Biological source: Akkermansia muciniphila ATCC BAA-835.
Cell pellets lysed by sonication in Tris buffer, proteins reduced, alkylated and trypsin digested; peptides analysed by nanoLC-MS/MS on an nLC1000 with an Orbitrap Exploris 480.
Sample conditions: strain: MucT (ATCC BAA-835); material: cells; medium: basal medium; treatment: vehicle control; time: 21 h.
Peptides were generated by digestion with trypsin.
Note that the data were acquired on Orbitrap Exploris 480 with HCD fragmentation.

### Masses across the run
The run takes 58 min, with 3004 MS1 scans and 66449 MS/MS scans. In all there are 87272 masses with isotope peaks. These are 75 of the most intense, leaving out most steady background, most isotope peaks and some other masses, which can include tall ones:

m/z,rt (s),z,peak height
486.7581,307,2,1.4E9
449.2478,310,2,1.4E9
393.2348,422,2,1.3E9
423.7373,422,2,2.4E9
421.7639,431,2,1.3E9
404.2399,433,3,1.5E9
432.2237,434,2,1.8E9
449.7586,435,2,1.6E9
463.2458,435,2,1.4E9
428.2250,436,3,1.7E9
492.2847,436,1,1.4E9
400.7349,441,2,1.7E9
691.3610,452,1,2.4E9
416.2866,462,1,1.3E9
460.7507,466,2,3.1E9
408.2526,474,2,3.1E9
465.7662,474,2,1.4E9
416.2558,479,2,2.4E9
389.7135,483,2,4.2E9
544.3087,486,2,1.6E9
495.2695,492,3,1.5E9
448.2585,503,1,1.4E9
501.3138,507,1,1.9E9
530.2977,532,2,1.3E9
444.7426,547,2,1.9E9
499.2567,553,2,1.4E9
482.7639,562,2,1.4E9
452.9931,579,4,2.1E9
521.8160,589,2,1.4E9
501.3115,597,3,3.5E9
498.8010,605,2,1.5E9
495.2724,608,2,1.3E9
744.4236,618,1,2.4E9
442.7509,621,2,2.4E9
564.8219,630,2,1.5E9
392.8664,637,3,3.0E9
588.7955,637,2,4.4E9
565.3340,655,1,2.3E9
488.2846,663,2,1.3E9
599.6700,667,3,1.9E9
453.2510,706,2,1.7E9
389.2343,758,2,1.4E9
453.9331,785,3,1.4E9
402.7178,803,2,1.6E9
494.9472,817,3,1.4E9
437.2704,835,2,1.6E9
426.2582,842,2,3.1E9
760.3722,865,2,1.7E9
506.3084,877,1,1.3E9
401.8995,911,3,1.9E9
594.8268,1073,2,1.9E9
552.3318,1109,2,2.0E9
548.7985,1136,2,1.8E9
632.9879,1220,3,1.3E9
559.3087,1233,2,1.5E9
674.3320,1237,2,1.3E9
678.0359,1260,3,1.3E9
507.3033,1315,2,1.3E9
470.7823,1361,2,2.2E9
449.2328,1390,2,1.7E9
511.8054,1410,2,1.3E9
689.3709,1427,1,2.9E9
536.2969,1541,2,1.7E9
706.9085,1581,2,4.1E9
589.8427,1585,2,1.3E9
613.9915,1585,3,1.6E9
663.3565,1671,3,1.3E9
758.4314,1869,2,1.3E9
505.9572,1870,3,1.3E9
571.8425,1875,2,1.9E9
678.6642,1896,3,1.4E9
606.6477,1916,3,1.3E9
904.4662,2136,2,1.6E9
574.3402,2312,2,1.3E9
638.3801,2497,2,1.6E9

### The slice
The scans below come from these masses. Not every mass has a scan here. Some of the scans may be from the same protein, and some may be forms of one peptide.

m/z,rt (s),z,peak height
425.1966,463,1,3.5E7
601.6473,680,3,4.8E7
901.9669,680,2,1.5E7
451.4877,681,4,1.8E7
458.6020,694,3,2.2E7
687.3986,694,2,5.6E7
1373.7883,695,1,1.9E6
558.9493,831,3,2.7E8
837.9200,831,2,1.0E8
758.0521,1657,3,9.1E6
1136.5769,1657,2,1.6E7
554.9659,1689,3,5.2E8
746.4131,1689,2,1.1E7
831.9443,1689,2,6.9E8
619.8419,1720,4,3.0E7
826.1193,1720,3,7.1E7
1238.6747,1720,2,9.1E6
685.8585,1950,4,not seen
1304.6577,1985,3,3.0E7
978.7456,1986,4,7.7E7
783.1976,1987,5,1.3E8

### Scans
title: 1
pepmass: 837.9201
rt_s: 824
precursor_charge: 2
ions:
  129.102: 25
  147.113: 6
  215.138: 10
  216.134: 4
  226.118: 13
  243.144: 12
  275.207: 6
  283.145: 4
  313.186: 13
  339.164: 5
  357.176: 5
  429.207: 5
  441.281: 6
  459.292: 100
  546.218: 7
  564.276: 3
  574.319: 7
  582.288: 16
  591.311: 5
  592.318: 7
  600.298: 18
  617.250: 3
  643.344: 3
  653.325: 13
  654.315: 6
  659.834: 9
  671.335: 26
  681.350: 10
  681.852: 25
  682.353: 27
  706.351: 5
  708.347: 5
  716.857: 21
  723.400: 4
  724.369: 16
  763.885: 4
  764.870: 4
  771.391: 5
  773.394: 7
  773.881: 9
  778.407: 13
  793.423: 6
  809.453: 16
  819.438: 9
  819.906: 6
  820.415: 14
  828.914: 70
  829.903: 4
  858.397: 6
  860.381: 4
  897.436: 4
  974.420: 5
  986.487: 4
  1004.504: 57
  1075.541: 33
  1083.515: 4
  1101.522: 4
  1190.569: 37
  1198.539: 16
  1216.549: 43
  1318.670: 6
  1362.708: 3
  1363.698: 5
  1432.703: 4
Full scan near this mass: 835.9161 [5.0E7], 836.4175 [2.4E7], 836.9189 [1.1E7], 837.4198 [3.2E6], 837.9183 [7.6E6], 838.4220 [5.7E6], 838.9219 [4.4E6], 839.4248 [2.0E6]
Peak labels: 147.113 = y1 | 275.207 = y2 | 459.292 = y4 | 574.319 = y5 | 778.407 = y7 | 1004.504 = y9 | 1075.541 = y10 | 1190.569 = y11 | 1318.670 = y12 | 659.834 = y12++ | 1432.703 = y13 | 716.857 = y13++ | 773.394 = y14++ | 357.176 = b3 | 600.298 = b5 | 671.335 = b6 | 897.436 = b8 | 1101.522 = b10 | 1216.549 = b11 | 764.870 = b14++ | 129.102 = y1-H2O | 441.281 = y4-H2O | 986.487 = y9-H2O | 708.347 = y13-NH3++ | 339.164 = b3-H2O | 582.288 = b5-H2O | 653.325 = b6-H2O | 654.315 = b6-NH3 | 1083.515 = b10-H2O | 1198.539 = b11-H2O | 215.138 = a2 | 643.344 = a6 | 828.914 = precursor-H2O++ | 216.134 = internal SK | 243.144 = internal NK | 313.186 = internal PSK | 429.207 = internal NKDA | 546.218 = internal PEGFD
Suggested sequence: ELNKDAPEGFDPSKK (99%)
Source protein: Outer membrane chaperone Skp (OmpH) (Amuc_0405, B2UND1)

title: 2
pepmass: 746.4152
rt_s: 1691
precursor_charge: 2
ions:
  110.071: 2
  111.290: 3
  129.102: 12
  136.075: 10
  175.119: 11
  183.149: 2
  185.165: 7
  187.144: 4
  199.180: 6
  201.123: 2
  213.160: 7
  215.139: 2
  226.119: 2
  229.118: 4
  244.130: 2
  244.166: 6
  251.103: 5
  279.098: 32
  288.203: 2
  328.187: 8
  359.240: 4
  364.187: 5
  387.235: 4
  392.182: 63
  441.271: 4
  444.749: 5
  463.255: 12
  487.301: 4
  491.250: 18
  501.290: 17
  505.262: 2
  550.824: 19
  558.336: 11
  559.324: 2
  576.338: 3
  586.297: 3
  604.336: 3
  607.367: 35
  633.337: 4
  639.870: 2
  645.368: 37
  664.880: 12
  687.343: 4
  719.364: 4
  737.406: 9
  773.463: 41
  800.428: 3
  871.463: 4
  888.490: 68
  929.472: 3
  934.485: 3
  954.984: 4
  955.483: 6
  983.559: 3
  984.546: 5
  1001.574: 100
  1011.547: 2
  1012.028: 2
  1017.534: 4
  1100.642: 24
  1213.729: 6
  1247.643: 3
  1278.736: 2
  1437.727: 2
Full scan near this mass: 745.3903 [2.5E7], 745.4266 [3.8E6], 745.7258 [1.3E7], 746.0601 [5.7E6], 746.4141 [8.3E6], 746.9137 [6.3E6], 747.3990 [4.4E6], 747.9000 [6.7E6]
Peak labels: 175.119 = y1 | 288.203 = y2 | 359.240 = y3 | 487.301 = y4 | 558.336 = y5 | 645.368 = y6 | 773.463 = y7 | 387.235 = y7++ | 888.490 = y8 | 444.749 = y8++ | 1001.574 = y9 | 501.290 = y9++ | 1100.642 = y10 | 550.824 = y10++ | 1213.729 = y11 | 607.367 = y11++ | 664.880 = y12++ | 279.098 = b2 | 392.182 = b3 | 491.250 = b4 | 604.336 = b5 | 719.364 = b6 | 934.485 = b8 | 871.463 = y8-NH3 | 983.559 = y9-H2O | 984.546 = y9-NH3 | 251.103 = a2 | 364.187 = a3 | 463.255 = a4 | 576.338 = a5 | 737.406 = precursor-H2O++ | 185.165 = internal LV-CO | 201.123 = internal DL-CO | 213.160 = internal LV | 229.118 = internal DL | 244.130 = internal DK | 328.187 = internal DLV | 441.271 = internal DLVL | 136.075 = imm(Y)
Suggested sequence: YDLVLDKSAQALR (99%)
Source protein: Outer membrane chaperone Skp (OmpH) (Amuc_0405, B2UND1)

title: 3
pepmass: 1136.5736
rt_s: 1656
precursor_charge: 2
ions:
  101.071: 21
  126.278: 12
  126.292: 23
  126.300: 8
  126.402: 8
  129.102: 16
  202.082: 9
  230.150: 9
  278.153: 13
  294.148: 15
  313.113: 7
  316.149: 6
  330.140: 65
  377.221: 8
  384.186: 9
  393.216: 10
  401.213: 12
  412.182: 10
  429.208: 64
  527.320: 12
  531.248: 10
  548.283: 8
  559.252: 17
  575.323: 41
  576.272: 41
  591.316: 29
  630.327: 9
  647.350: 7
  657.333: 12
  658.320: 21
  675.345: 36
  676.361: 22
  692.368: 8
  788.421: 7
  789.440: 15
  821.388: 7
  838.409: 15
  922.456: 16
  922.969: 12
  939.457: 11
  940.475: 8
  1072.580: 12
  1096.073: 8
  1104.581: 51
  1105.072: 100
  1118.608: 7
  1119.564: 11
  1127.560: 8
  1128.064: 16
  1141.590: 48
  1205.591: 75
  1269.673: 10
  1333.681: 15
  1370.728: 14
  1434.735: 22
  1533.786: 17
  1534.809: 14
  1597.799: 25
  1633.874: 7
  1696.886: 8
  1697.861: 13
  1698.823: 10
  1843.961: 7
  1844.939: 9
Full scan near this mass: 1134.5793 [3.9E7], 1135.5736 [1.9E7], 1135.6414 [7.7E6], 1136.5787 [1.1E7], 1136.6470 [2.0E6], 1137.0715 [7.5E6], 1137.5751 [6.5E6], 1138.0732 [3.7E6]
Peak labels: 278.153 = y2 | 377.221 = y3 | 575.323 = y5 | 676.361 = y6 | 1205.591 = y11 | 1333.681 = y12 | 1434.735 = y13 | 1597.799 = y14 | 1696.886 = y15 | 202.082 = b2 | 330.140 = b3 | 429.208 = b4 | 576.272 = b5 | 675.345 = b6 | 838.409 = b7 | 939.457 = b8 | 129.102 = y1-H2O | 1141.590 = y11-CH4SO | 1370.728 = y13-CH4SO | 313.113 = b3-NH3 | 412.182 = b4-NH3 | 559.252 = b5-NH3 | 657.333 = b6-H2O | 658.320 = b6-NH3 | 821.388 = b7-NH3 | 401.213 = a4 | 548.283 = a5 | 647.350 = a6 | 1127.560 = precursor-H2O++ | 1128.064 = precursor-NH3++ | 230.150 = internal TK | 393.216 = internal YTK | 101.071 = imm(Q)
Suggested sequence: SNQVFVYTKPGM[+15.9949]DITPTVMK (95%)
Source protein: Outer membrane chaperone Skp (OmpH) (Amuc_0405, B2UND1)

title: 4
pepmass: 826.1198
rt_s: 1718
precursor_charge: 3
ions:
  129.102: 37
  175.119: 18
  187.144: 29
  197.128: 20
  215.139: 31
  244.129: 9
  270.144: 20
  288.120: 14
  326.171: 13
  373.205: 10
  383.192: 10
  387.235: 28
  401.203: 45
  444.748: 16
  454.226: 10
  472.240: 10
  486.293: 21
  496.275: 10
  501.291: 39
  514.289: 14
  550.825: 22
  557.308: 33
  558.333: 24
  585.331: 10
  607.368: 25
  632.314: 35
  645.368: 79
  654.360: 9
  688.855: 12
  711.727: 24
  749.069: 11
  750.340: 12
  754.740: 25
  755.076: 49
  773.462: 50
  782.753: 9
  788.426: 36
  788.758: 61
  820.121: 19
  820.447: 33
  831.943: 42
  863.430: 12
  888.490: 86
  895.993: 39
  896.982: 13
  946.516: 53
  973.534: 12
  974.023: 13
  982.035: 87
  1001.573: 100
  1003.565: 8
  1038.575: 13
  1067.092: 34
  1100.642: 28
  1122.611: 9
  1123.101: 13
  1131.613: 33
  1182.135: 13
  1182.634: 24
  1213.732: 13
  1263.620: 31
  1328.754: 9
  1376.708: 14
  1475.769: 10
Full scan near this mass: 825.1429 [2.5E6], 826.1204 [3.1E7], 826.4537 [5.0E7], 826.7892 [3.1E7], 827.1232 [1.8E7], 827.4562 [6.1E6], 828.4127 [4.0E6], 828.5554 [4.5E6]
Against scan 2, this peptide measures about 984.52 Da heavier. Recurring here: scan 2's y8, y8++, y9, y9++, y10, y10++, y11 and y11++. Moved by the same mass: scan 2's b2 to 1263.620 (b12 here), b3 to 1376.708 (b13 here), b4 to 1475.769 (b14 here).
Peak labels: 175.119 = y1 | 558.333 = y5 | 645.368 = y6 | 773.462 = y7 | 387.235 = y7++ | 888.490 = y8 | 444.748 = y8++ | 1001.573 = y9 | 501.291 = y9++ | 1100.642 = y10 | 550.825 = y10++ | 1213.732 = y11 | 607.368 = y11++ | 1328.754 = y12 | 831.943 = y15++ | 895.993 = y16++ | 946.516 = y17++ | 982.035 = y18++ | 1038.575 = y19++ | 1067.092 = y20++ | 711.727 = y20+++ | 1131.613 = y21++ | 754.740 = y21+++ | 1182.135 = y22++ | 788.426 = y22+++ | 215.139 = b2 | 401.203 = b4 | 514.289 = b5 | 1263.620 = b12 | 632.314 = b12++ | 1376.708 = b13 | 688.855 = b13++ | 1475.769 = b14 | 1122.611 = y21-H2O++ | 1123.101 = y21-NH3++ | 197.128 = b2-H2O | 326.171 = b3-H2O | 383.192 = b4-H2O | 496.275 = b5-H2O | 187.144 = a2 | 373.205 = a4 | 486.293 = a5 | 820.121 = precursor-H2O+++ | 820.447 = precursor-NH3+++ | 244.129 = internal DK | 288.120 = internal TEG | 755.076 = y21+++ isotope | 788.758 = y22+++ isotope | 1182.634 = y22++ isotope
Suggested sequence: ITEGIATKGNYDLVLDKSAQALR (99%)
Source protein: Outer membrane chaperone Skp (OmpH) (Amuc_0405, B2UND1)

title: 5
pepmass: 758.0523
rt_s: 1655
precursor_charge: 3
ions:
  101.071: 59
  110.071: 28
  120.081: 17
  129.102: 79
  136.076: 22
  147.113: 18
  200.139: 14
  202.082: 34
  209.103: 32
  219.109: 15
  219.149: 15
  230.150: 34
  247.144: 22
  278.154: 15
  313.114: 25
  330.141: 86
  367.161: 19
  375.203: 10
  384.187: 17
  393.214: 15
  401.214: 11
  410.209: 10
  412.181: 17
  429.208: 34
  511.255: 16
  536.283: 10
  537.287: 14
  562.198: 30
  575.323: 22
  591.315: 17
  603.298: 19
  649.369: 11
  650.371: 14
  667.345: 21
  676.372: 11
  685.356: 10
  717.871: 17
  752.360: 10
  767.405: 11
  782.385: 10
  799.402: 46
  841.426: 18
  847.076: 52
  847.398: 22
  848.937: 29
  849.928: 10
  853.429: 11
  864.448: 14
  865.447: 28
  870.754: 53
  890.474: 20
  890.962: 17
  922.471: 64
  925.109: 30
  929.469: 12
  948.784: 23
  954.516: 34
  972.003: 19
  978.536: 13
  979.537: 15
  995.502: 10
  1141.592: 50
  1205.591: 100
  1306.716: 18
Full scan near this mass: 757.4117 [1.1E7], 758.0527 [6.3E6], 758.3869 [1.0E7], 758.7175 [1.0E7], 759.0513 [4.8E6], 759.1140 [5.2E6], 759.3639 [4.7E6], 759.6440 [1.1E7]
Same neutral mass as scan 3, in a different charge state and at about the same time. Recurring here: scan 3's b2, b3, b4, y2, y5, y6 and y11.
Peak labels: 147.113 = y1 | 278.154 = y2 | 575.323 = y5 | 676.372 = y6 | 1205.591 = y11 | 603.298 = y11++ | 667.345 = y12++ | 717.871 = y13++ | 799.402 = y14++ | 848.937 = y15++ | 922.471 = y16++ | 972.003 = y17++ | 202.082 = b2 | 330.141 = b3 | 429.208 = b4 | 129.102 = y1-H2O | 1141.592 = y11-CH4SO | 767.405 = y14-CH4SO++ | 890.474 = y16-CH4SO++ | 313.114 = b3-NH3 | 412.181 = b4-NH3 | 401.214 = a4 | 375.203 = internal QVF | 393.214 = internal YTK | 410.209 = internal FVY | 511.255 = internal FVYT | 101.071 = imm(Q) | 120.081 = imm(F) | 136.076 = imm(Y)
Suggested sequence: SNQVFVYTKPGM[+15.9949]DITPTVMK (95%)
Source protein: Outer membrane chaperone Skp (OmpH) (Amuc_0405, B2UND1)

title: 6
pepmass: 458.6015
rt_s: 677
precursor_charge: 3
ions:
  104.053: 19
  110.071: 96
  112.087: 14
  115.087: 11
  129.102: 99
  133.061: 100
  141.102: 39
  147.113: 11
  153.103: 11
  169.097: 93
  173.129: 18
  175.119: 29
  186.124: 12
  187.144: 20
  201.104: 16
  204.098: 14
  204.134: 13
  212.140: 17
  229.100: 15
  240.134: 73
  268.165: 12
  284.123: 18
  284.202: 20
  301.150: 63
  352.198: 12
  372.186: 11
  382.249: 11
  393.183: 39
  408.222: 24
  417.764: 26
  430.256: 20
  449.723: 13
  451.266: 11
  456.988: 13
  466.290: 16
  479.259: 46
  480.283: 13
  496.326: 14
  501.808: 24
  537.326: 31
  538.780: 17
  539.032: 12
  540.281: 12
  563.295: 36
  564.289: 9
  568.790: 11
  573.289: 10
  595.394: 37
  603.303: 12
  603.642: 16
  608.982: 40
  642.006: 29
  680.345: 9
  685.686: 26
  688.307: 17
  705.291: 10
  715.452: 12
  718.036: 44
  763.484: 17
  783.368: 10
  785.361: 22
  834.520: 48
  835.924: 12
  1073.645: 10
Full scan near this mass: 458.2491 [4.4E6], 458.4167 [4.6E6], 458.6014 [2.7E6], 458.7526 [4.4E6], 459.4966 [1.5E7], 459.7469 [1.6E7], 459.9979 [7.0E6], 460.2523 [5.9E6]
Peak labels: 133.061 = y1 | 204.098 = y2 | 301.150 = y3 | 372.186 = y4 | 540.281 = y6 | 129.102 = b2++ | 496.326 = b5 | 595.394 = b6 | 763.484 = b8 | 382.249 = b8++ | 834.520 = b9 | 417.764 = b9++ | 466.290 = b10++ | 501.808 = b11++ | 1073.645 = b12 | 537.326 = b12++ | 284.123 = y3-NH3 | 240.134 = internal APA | 268.165 = internal PAV | 408.222 = internal PAAPA | 479.259 = internal PAAPAA
Suggested sequence: KKAPAVPAAPAAPAN (99%)
Source protein: Outer membrane chaperone Skp (OmpH) (Amuc_0405, B2UND1)

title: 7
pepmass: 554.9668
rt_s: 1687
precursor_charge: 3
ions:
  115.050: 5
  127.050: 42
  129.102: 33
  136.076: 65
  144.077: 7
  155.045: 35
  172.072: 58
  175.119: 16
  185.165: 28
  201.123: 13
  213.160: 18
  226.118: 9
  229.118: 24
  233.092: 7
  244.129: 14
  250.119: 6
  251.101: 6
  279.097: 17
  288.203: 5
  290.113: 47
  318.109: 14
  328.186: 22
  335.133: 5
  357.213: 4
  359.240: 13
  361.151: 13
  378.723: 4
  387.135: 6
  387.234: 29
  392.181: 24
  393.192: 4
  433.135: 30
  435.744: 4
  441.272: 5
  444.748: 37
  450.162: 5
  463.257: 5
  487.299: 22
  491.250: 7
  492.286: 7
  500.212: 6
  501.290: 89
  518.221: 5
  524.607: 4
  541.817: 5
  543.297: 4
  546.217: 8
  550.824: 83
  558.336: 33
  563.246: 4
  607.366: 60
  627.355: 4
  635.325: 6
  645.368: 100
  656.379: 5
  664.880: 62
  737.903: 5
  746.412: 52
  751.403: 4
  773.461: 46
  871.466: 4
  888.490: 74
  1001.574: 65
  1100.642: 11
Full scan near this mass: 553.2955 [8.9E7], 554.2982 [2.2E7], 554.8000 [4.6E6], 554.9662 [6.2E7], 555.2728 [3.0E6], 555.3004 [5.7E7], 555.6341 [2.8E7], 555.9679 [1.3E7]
Relative to scan 2, the neutral mass is about 171.06 Da heavier. The two peak together, so the shorter may have broken off the longer in the ion source. Shared peaks include that scan's y8, y8++, y9, y9++, y10, y10++, y11++ and y12++. Moved by the same mass: that scan's b2 to 450.162 (b4 here), b3 to 563.246 (b5 here).
Peak labels: 175.119 = y1 | 288.203 = y2 | 359.240 = y3 | 487.299 = y4 | 558.336 = y5 | 645.368 = y6 | 773.461 = y7 | 387.234 = y7++ | 888.490 = y8 | 444.748 = y8++ | 1001.574 = y9 | 501.290 = y9++ | 1100.642 = y10 | 550.824 = y10++ | 607.366 = y11++ | 664.880 = y12++ | 746.412 = y13++ | 172.072 = b2 | 335.133 = b3 | 450.162 = b4 | 563.246 = b5 | 627.355 = y6-H2O | 378.723 = y7-NH3++ | 871.466 = y8-NH3 | 435.744 = y8-H2O++ | 492.286 = y9-H2O++ | 541.817 = y10-H2O++ | 737.903 = y13-NH3++ | 155.045 = b2-NH3 | 318.109 = b3-NH3 | 433.135 = b4-NH3 | 546.217 = b5-NH3 | 144.077 = a2 | 185.165 = internal LV-CO | 201.123 = internal DL-CO | 213.160 = internal LV | 229.118 = internal DL | 244.129 = internal DK | 251.101 = internal YD-CO | 279.097 = internal YD | 328.186 = internal DLV | 357.213 = internal LDK | 392.181 = internal YDL | 441.272 = internal DLVL | 491.250 = internal YDLV | 136.076 = imm(Y)
Suggested sequence: GNYDLVLDKSAQALR (99%)
Source protein: Outer membrane chaperone Skp (OmpH) (Amuc_0405, B2UND1)

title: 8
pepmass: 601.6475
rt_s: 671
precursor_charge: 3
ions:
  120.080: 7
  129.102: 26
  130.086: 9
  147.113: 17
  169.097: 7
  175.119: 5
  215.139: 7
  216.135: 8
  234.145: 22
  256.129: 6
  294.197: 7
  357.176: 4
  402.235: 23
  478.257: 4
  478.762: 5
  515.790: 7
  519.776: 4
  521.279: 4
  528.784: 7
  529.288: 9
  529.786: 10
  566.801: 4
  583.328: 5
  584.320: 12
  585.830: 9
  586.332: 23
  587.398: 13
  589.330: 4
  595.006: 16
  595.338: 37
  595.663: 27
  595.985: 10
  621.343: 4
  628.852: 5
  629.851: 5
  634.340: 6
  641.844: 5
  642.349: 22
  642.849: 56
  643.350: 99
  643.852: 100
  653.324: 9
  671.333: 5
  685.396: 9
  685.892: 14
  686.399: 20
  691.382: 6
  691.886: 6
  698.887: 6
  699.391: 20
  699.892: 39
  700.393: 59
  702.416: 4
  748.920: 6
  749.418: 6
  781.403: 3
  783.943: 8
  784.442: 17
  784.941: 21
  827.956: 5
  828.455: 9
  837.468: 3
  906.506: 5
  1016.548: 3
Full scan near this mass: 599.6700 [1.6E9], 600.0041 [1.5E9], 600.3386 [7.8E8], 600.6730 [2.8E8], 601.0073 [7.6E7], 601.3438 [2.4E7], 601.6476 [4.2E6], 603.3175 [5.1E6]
Relative to scan 1, this peptide measures about 128.10 Da heavier. The peaks in common include that scan's b3, b6 and y1. Moved by the same mass: that scan's y5 to 702.416 (y6 here), y7 to 906.506 (y8 here).
Peak labels: 147.113 = y1 | 294.197 = y5++ | 702.416 = y6 | 906.506 = y8 | 566.801 = y10++ | 357.176 = b3 | 671.333 = b6 | 129.102 = y1-H2O | 130.086 = y1-NH3 | 685.396 = y6-NH3 | 653.324 = b6-H2O | 215.139 = a2 | 120.080 = imm(F)
Suggested sequence: ELNKDAPEGFDPSKKK (90%)
Source protein: Outer membrane chaperone Skp (OmpH) (Amuc_0405, B2UND1)

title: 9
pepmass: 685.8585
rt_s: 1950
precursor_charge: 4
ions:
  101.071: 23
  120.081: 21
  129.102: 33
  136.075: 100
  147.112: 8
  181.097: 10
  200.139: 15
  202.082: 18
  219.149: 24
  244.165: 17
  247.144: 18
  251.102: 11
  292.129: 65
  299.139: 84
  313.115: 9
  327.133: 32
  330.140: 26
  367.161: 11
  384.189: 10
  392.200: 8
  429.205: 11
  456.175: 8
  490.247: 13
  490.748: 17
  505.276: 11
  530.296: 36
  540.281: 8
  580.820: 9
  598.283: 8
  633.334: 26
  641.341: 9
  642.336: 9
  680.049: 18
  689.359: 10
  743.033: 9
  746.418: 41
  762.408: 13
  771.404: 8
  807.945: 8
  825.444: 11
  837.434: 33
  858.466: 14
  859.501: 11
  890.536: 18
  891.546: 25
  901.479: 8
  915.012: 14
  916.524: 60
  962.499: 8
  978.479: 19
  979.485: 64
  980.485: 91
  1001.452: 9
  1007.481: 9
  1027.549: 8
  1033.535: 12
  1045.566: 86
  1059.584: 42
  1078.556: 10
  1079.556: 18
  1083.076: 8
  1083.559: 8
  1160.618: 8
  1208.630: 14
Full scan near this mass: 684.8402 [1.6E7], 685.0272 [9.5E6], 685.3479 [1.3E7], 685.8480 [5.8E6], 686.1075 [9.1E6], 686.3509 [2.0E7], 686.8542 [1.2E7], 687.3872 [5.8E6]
Relative to scan 5, the neutral mass is about 468.27 Da heavier. Shared peaks include that scan's b2, b3, b4 and y1. Moved by the same mass, divided by the ion's charge: scan 5's y11++ to 837.434 (y15++ here), y12++ to 901.479 (y16++ here), y14++ to 1033.535 (y18++ here), y15++ to 1083.076 (y19++ here).
Peak labels: 147.112 = y1 | 1059.584 = y9 | 530.296 = y9++ | 580.820 = y10++ | 837.434 = y15++ | 901.479 = y16++ | 1033.535 = y18++ | 689.359 = y18+++ | 1083.076 = y19++ | 771.404 = y20+++ | 202.082 = b2 | 330.140 = b3 | 429.205 = b4 | 129.102 = y1-H2O | 313.115 = b3-NH3 | 101.071 = imm(Q) | 120.081 = imm(F) | 136.075 = imm(Y)
Suggested sequence: SNQVFVYTKPGMDITPTVMKELNK (90%)
Source protein: Outer membrane chaperone Skp (OmpH) (Amuc_0405, B2UND1)
Likely co-fragmented peptide: YYEGLIQNFPK [z=2] - 244.165 = y2 | 327.133 = b2 | 456.175 = b3 | 505.276 = y4 | 633.334 = y5 | 746.418 = y6 | 859.501 = y7 | 916.524 = y8 | 1045.566 = y9 | 1208.630 = y10

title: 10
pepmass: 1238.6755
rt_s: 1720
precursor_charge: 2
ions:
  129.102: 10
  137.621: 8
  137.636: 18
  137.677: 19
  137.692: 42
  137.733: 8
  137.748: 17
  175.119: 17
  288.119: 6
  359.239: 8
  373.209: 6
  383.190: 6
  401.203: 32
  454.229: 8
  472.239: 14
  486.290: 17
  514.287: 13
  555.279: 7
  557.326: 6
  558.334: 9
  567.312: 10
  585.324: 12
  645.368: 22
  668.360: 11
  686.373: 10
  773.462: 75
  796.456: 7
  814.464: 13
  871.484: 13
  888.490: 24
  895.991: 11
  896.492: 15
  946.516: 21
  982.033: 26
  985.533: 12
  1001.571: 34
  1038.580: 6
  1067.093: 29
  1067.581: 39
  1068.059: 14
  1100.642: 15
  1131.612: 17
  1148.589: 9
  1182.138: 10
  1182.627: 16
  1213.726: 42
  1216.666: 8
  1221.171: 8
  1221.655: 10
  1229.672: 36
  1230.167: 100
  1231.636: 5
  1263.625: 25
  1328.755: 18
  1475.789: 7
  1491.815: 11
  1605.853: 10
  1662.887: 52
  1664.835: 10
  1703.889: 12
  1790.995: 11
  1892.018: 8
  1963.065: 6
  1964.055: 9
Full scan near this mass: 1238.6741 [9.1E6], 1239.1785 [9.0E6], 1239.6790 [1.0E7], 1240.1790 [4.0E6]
The same neutral mass as scan 4, in a different charge state and at about the same time. Recurring here: that scan's y12, y16++, y17++, y18++, y19++, y20++, y21++ and y22++.
Peak labels: 175.119 = y1 | 359.239 = y3 | 558.334 = y5 | 645.368 = y6 | 773.462 = y7 | 888.490 = y8 | 1001.571 = y9 | 1100.642 = y10 | 1213.726 = y11 | 1328.755 = y12 | 1491.815 = y13 | 1605.853 = y14 | 1662.887 = y15 | 1790.995 = y16 | 895.991 = y16++ | 1892.018 = y17 | 946.516 = y17++ | 1963.065 = y18 | 982.033 = y18++ | 1038.580 = y19++ | 1067.093 = y20++ | 1131.612 = y21++ | 1182.138 = y22++ | 401.203 = b4 | 514.287 = b5 | 585.324 = b6 | 686.373 = b7 | 814.464 = b8 | 871.484 = b9 | 985.533 = b10 | 1148.589 = b11 | 1263.625 = b12 | 1475.789 = b14 | 1703.889 = b16 | 383.190 = b4-H2O | 567.312 = b6-H2O | 668.360 = b7-H2O | 796.456 = b8-H2O | 373.209 = a4 | 486.290 = a5 | 557.326 = a6 | 1229.672 = precursor-H2O++ | 1230.167 = precursor-NH3++ | 288.119 = internal TEG | 896.492 = y16++ isotope | 1964.055 = y18 isotope
Suggested sequence: ITEGIATKGNYDLVLDKSAQALR (99%)
Source protein: Outer membrane chaperone Skp (OmpH) (Amuc_0405, B2UND1)

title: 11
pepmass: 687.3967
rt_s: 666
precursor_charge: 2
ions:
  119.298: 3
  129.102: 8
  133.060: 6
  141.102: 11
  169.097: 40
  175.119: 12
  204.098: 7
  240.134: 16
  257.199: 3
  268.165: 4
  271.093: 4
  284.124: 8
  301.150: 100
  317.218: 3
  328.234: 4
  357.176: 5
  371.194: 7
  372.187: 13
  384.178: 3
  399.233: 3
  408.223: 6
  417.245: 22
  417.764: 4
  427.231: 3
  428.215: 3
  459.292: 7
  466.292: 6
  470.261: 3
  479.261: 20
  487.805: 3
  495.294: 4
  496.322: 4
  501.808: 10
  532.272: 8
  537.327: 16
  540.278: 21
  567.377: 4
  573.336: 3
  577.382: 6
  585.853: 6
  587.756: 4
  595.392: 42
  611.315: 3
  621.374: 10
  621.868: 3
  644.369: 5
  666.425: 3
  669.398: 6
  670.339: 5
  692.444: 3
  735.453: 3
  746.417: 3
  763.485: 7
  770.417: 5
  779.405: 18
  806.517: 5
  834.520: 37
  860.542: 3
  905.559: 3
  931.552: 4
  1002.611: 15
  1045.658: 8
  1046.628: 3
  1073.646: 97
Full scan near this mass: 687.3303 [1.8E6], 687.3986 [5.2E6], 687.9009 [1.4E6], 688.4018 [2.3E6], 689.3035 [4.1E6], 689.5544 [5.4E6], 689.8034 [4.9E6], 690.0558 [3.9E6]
The same neutral mass as scan 6, in a different charge state and at about the same time. Recurring here: that scan's b11++, b12, b12++, y1, y2, y3, y4 and y6.
Peak labels: 133.060 = y1 | 204.098 = y2 | 301.150 = y3 | 372.187 = y4 | 540.278 = y6 | 611.315 = y7 | 779.405 = y9 | 257.199 = b2 | 328.234 = b3 | 496.322 = b5 | 595.392 = b6 | 692.444 = b7 | 763.485 = b8 | 834.520 = b9 | 417.764 = b9++ | 466.292 = b10++ | 1002.611 = b11 | 501.808 = b11++ | 1073.646 = b12 | 537.327 = b12++ | 585.853 = b13++ | 621.374 = b14++ | 284.124 = y3-NH3 | 577.382 = b6-H2O | 1045.658 = a12 | 141.102 = internal AP-CO | 169.097 = internal AP | 240.134 = internal APA | 268.165 = internal PAV | 408.223 = internal PAAPA | 479.261 = internal PAAPAA
Suggested sequence: KKAPAVPAAPAAPAN (99%)
Source protein: Outer membrane chaperone Skp (OmpH) (Amuc_0405, B2UND1)

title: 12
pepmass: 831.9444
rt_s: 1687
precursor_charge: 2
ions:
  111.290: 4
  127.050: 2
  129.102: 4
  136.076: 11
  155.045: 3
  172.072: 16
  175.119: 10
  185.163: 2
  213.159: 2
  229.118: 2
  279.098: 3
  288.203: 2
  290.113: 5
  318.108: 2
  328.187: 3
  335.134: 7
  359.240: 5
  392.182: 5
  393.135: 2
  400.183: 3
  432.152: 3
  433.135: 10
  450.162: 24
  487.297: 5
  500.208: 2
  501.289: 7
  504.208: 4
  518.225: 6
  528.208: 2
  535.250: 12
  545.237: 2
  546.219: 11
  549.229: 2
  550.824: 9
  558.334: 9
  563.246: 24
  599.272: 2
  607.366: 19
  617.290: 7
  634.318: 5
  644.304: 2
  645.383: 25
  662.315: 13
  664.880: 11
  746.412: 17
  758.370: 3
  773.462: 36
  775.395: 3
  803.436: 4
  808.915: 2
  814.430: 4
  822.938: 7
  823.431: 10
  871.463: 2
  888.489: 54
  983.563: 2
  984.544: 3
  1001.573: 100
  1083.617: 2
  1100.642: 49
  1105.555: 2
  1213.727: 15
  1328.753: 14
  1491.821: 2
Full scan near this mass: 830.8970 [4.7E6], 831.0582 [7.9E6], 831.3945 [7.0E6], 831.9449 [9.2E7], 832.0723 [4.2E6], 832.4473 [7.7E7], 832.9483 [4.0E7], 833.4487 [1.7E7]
Same neutral mass as scan 7, at another charge and at about the same time. Recurring here: that scan's y8, y9, y9++, y10, y10++, y11++, y12++ and y13++.
Peak labels: 175.119 = y1 | 288.203 = y2 | 359.240 = y3 | 487.297 = y4 | 558.334 = y5 | 773.462 = y7 | 888.489 = y8 | 1001.573 = y9 | 501.289 = y9++ | 1100.642 = y10 | 550.824 = y10++ | 1213.727 = y11 | 607.366 = y11++ | 1328.753 = y12 | 664.880 = y12++ | 1491.821 = y13 | 746.412 = y13++ | 803.436 = y14++ | 172.072 = b2 | 335.134 = b3 | 450.162 = b4 | 563.246 = b5 | 662.315 = b6 | 775.395 = b7 | 1105.555 = b10 | 871.463 = y8-NH3 | 983.563 = y9-H2O | 984.544 = y9-NH3 | 1083.617 = y10-NH3 | 155.045 = b2-NH3 | 318.108 = b3-NH3 | 432.152 = b4-H2O | 433.135 = b4-NH3 | 545.237 = b5-H2O | 546.219 = b5-NH3 | 644.304 = b6-H2O | 758.370 = b7-NH3 | 535.250 = a5 | 634.318 = a6 | 822.938 = precursor-H2O++ | 823.431 = precursor-NH3++ | 185.163 = internal LV-CO | 213.159 = internal LV | 229.118 = internal DL | 279.098 = internal YD | 328.187 = internal DLV | 392.182 = internal YDL | 136.076 = imm(Y)
Suggested sequence: GNYDLVLDKSAQALR (99%)
Source protein: Outer membrane chaperone Skp (OmpH) (Amuc_0405, B2UND1)

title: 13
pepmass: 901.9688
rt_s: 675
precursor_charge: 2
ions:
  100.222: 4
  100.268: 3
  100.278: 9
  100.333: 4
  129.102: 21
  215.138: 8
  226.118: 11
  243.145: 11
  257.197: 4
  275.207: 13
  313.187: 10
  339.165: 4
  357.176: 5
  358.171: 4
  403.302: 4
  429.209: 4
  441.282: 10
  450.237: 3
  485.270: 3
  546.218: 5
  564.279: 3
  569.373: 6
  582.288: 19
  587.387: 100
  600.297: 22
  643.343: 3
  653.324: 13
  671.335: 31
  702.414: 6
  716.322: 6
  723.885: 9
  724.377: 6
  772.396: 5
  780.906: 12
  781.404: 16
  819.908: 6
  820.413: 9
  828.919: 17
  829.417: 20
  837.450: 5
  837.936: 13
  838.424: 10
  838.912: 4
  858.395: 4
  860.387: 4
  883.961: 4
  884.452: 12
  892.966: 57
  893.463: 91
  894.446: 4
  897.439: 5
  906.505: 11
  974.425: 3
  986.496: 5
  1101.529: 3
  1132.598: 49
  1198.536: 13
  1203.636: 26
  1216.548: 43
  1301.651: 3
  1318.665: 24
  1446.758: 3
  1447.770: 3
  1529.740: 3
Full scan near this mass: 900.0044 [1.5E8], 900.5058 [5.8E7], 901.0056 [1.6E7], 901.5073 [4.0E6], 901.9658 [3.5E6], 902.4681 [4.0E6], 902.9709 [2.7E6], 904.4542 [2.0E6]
Same neutral mass as scan 8, in a different charge state and at about the same time. Recurring here: that scan's b3, b6, y6 and y8.
Peak labels: 275.207 = y2 | 403.302 = y3 | 587.387 = y5 | 702.414 = y6 | 906.505 = y8 | 1132.598 = y10 | 1203.636 = y11 | 1318.665 = y12 | 1446.758 = y13 | 723.885 = y13++ | 780.906 = y14++ | 837.450 = y15++ | 357.176 = b3 | 485.270 = b4 | 600.297 = b5 | 671.335 = b6 | 897.439 = b8 | 1101.529 = b10 | 1216.548 = b11 | 828.919 = b15++ | 129.102 = y1-H2O | 257.197 = y2-H2O | 569.373 = y5-H2O | 772.396 = y14-NH3++ | 339.165 = b3-H2O | 582.288 = b5-H2O | 653.324 = b6-H2O | 1198.536 = b11-H2O | 819.908 = b15-H2O++ | 215.138 = a2 | 643.343 = a6 | 892.966 = precursor-H2O++ | 893.463 = precursor-NH3++ | 243.145 = internal NK | 313.187 = internal PSK | 358.171 = internal NKD | 429.209 = internal NKDA | 441.282 = internal PSKK | 546.218 = internal PEGFD | 781.404 = y14++ isotope | 820.413 = b15-H2O++ isotope | 829.417 = b15++ isotope | 1447.770 = y13 isotope
Suggested sequence: ELNKDAPEGFDPSKKK (99%)
Source protein: Outer membrane chaperone Skp (OmpH) (Amuc_0405, B2UND1)

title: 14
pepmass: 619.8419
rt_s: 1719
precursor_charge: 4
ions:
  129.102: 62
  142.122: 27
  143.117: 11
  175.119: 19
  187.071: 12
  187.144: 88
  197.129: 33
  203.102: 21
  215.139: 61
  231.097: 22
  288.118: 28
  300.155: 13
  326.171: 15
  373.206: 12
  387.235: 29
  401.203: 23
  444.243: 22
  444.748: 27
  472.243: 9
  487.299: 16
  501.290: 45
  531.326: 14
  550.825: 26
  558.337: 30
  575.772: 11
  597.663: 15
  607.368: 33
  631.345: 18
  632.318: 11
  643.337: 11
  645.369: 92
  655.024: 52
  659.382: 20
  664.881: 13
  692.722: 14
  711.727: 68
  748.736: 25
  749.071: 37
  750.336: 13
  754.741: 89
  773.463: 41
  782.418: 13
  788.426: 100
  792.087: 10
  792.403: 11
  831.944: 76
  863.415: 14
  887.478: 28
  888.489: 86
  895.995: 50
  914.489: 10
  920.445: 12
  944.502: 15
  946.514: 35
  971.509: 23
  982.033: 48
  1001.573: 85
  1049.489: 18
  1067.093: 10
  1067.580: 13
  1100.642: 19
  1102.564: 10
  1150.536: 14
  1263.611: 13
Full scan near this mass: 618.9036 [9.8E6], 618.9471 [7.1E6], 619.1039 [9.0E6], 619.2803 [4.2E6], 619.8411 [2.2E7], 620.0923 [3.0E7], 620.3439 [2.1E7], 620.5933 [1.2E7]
The same neutral mass as scan 4, at another charge and at about the same time. Shared peaks include that scan's y15++, y16++, y17++, y18++, y20++, y20+++, y21+++ and y22+++.
Peak labels: 175.119 = y1 | 487.299 = y4 | 558.337 = y5 | 645.369 = y6 | 773.463 = y7 | 387.235 = y7++ | 888.489 = y8 | 444.748 = y8++ | 1001.573 = y9 | 501.290 = y9++ | 1100.642 = y10 | 550.825 = y10++ | 607.368 = y11++ | 664.881 = y12++ | 831.944 = y15++ | 895.995 = y16++ | 597.663 = y16+++ | 946.514 = y17++ | 631.345 = y17+++ | 982.033 = y18++ | 655.024 = y18+++ | 692.722 = y19+++ | 1067.093 = y20++ | 711.727 = y20+++ | 754.741 = y21+++ | 788.426 = y22+++ | 215.139 = b2 | 401.203 = b4 | 1263.611 = b12 | 632.318 = b12++ | 887.478 = y16-NH3++ | 197.129 = b2-H2O | 326.171 = b3-H2O | 187.144 = a2 | 373.206 = a4 | 187.071 = internal EG | 203.102 = internal TE-CO | 231.097 = internal TE | 288.118 = internal TEG | 300.155 = internal EGI | 444.243 = internal LDKS
Suggested sequence: ITEGIATKGNYDLVLDKSAQALR (99%)
Source protein: Outer membrane chaperone Skp (OmpH) (Amuc_0405, B2UND1)

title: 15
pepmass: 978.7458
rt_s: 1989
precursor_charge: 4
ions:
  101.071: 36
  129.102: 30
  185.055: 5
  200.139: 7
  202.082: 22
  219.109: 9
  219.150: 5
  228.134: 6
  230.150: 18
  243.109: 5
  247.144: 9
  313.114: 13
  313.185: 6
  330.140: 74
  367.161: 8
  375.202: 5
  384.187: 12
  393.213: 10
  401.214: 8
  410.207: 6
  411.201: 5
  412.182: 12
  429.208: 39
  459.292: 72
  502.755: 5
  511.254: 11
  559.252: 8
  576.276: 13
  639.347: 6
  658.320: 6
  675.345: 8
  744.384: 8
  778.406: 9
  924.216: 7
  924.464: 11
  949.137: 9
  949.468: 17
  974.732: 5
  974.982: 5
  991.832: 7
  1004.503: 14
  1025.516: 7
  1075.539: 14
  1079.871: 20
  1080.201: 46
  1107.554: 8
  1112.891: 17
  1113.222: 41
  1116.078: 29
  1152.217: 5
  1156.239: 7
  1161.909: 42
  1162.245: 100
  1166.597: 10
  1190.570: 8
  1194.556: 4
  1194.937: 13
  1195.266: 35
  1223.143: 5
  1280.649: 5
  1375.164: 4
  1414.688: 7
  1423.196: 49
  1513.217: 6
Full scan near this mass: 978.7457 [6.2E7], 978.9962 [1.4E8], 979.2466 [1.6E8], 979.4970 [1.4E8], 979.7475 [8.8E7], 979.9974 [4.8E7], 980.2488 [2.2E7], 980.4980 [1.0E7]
Against scan 9, the neutral mass is about 1171.55 Da heavier. The peaks in common include scan 9's b2, b3 and b4. Shifted by that mass, divided by the ion's charge: that scan's y9++ to 1116.078 (y20++ here), y10++ to 1166.597 (y21++ here), y15++ to 1423.196 (y26++ here), y18+++ to 1079.871 (y29+++ here), y20+++ to 1161.909 (y31+++ here).
Peak labels: 459.292 = y4 | 230.150 = y4++ | 778.406 = y7 | 1004.503 = y9 | 502.755 = y9++ | 1075.539 = y10 | 1190.570 = y11 | 1116.078 = y20++ | 744.384 = y20+++ | 1166.597 = y21++ | 1223.143 = y22++ | 1280.649 = y23++ | 1423.196 = y26++ | 949.137 = y26+++ | 991.832 = y27+++ | 1025.516 = y28+++ | 1079.871 = y29+++ | 1112.891 = y30+++ | 1161.909 = y31+++ | 1194.937 = y32+++ | 202.082 = b2 | 330.140 = b3 | 429.208 = b4 | 576.276 = b5 | 675.345 = b6 | 129.102 = y1-H2O | 1414.688 = y13-H2O | 1107.554 = y20-NH3++ | 185.055 = b2-NH3 | 313.114 = b3-NH3 | 411.201 = b4-H2O | 412.182 = b4-NH3 | 559.252 = b5-NH3 | 658.320 = b6-NH3 | 401.214 = a4 | 200.139 = internal QV-CO | 219.150 = internal VF-CO | 228.134 = internal QV | 243.109 = internal NQ | 247.144 = internal VF | 313.185 = internal PSK | 375.202 = internal QVF | 393.213 = internal YTK | 410.207 = internal FVY | 511.254 = internal FVYT | 101.071 = imm(Q) | 949.468 = y26+++ isotope | 1080.201 = y29+++ isotope | 1113.222 = y30+++ isotope | 1162.245 = y31+++ isotope | 1195.266 = y32+++ isotope
Suggested sequence: SNQVFVYTKPGMDITPTVMKELNKDAPEGFDPSKK (99%)
Source protein: Outer membrane chaperone Skp (OmpH) (Amuc_0405, B2UND1)

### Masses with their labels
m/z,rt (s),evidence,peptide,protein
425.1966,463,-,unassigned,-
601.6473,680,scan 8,ELNKDAPEGFDPSKKK,Outer membrane chaperone Skp (OmpH) (B2UND1)
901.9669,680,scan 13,ELNKDAPEGFDPSKKK,Outer membrane chaperone Skp (OmpH) (B2UND1)
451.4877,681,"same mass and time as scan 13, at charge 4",ELNKDAPEGFDPSKKK,Outer membrane chaperone Skp (OmpH) (B2UND1)
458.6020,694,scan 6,KKAPAVPAAPAAPAN,Outer membrane chaperone Skp (OmpH) (B2UND1)
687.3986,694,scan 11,KKAPAVPAAPAAPAN,Outer membrane chaperone Skp (OmpH) (B2UND1)
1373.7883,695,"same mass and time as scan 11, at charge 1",KKAPAVPAAPAAPAN,Outer membrane chaperone Skp (OmpH) (B2UND1)
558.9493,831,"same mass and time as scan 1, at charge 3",ELNKDAPEGFDPSKK,Outer membrane chaperone Skp (OmpH) (B2UND1)
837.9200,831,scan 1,ELNKDAPEGFDPSKK,Outer membrane chaperone Skp (OmpH) (B2UND1)
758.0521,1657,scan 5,SNQVFVYTKPGM[+15.9949]DITPTVMK,Outer membrane chaperone Skp (OmpH) (B2UND1)
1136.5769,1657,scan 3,SNQVFVYTKPGM[+15.9949]DITPTVMK,Outer membrane chaperone Skp (OmpH) (B2UND1)
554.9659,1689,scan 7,GNYDLVLDKSAQALR,Outer membrane chaperone Skp (OmpH) (B2UND1)
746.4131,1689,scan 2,YDLVLDKSAQALR,Outer membrane chaperone Skp (OmpH) (B2UND1)
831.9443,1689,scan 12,GNYDLVLDKSAQALR,Outer membrane chaperone Skp (OmpH) (B2UND1)
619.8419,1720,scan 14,ITEGIATKGNYDLVLDKSAQALR,Outer membrane chaperone Skp (OmpH) (B2UND1)
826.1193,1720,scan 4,ITEGIATKGNYDLVLDKSAQALR,Outer membrane chaperone Skp (OmpH) (B2UND1)
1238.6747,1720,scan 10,ITEGIATKGNYDLVLDKSAQALR,Outer membrane chaperone Skp (OmpH) (B2UND1)
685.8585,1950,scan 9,SNQVFVYTKPGMDITPTVMKELNK,Outer membrane chaperone Skp (OmpH) (B2UND1)
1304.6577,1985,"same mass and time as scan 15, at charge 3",SNQVFVYTKPGMDITPTVMKELNKDAPEGFDPSKK,Outer membrane chaperone Skp (OmpH) (B2UND1)
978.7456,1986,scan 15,SNQVFVYTKPGMDITPTVMKELNKDAPEGFDPSKK,Outer membrane chaperone Skp (OmpH) (B2UND1)
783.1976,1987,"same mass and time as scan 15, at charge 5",SNQVFVYTKPGMDITPTVMKELNKDAPEGFDPSKK,Outer membrane chaperone Skp (OmpH) (B2UND1)

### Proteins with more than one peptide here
- Scans 1, 2, 3, 4, 5, 6, 7, 8, 9, 10, 11, 12, 13, 14 and 15: 9 peptides of Outer membrane chaperone Skp (OmpH) (Amuc_0405, B2UND1). These scans cover residues 140-211 of its 211 residues.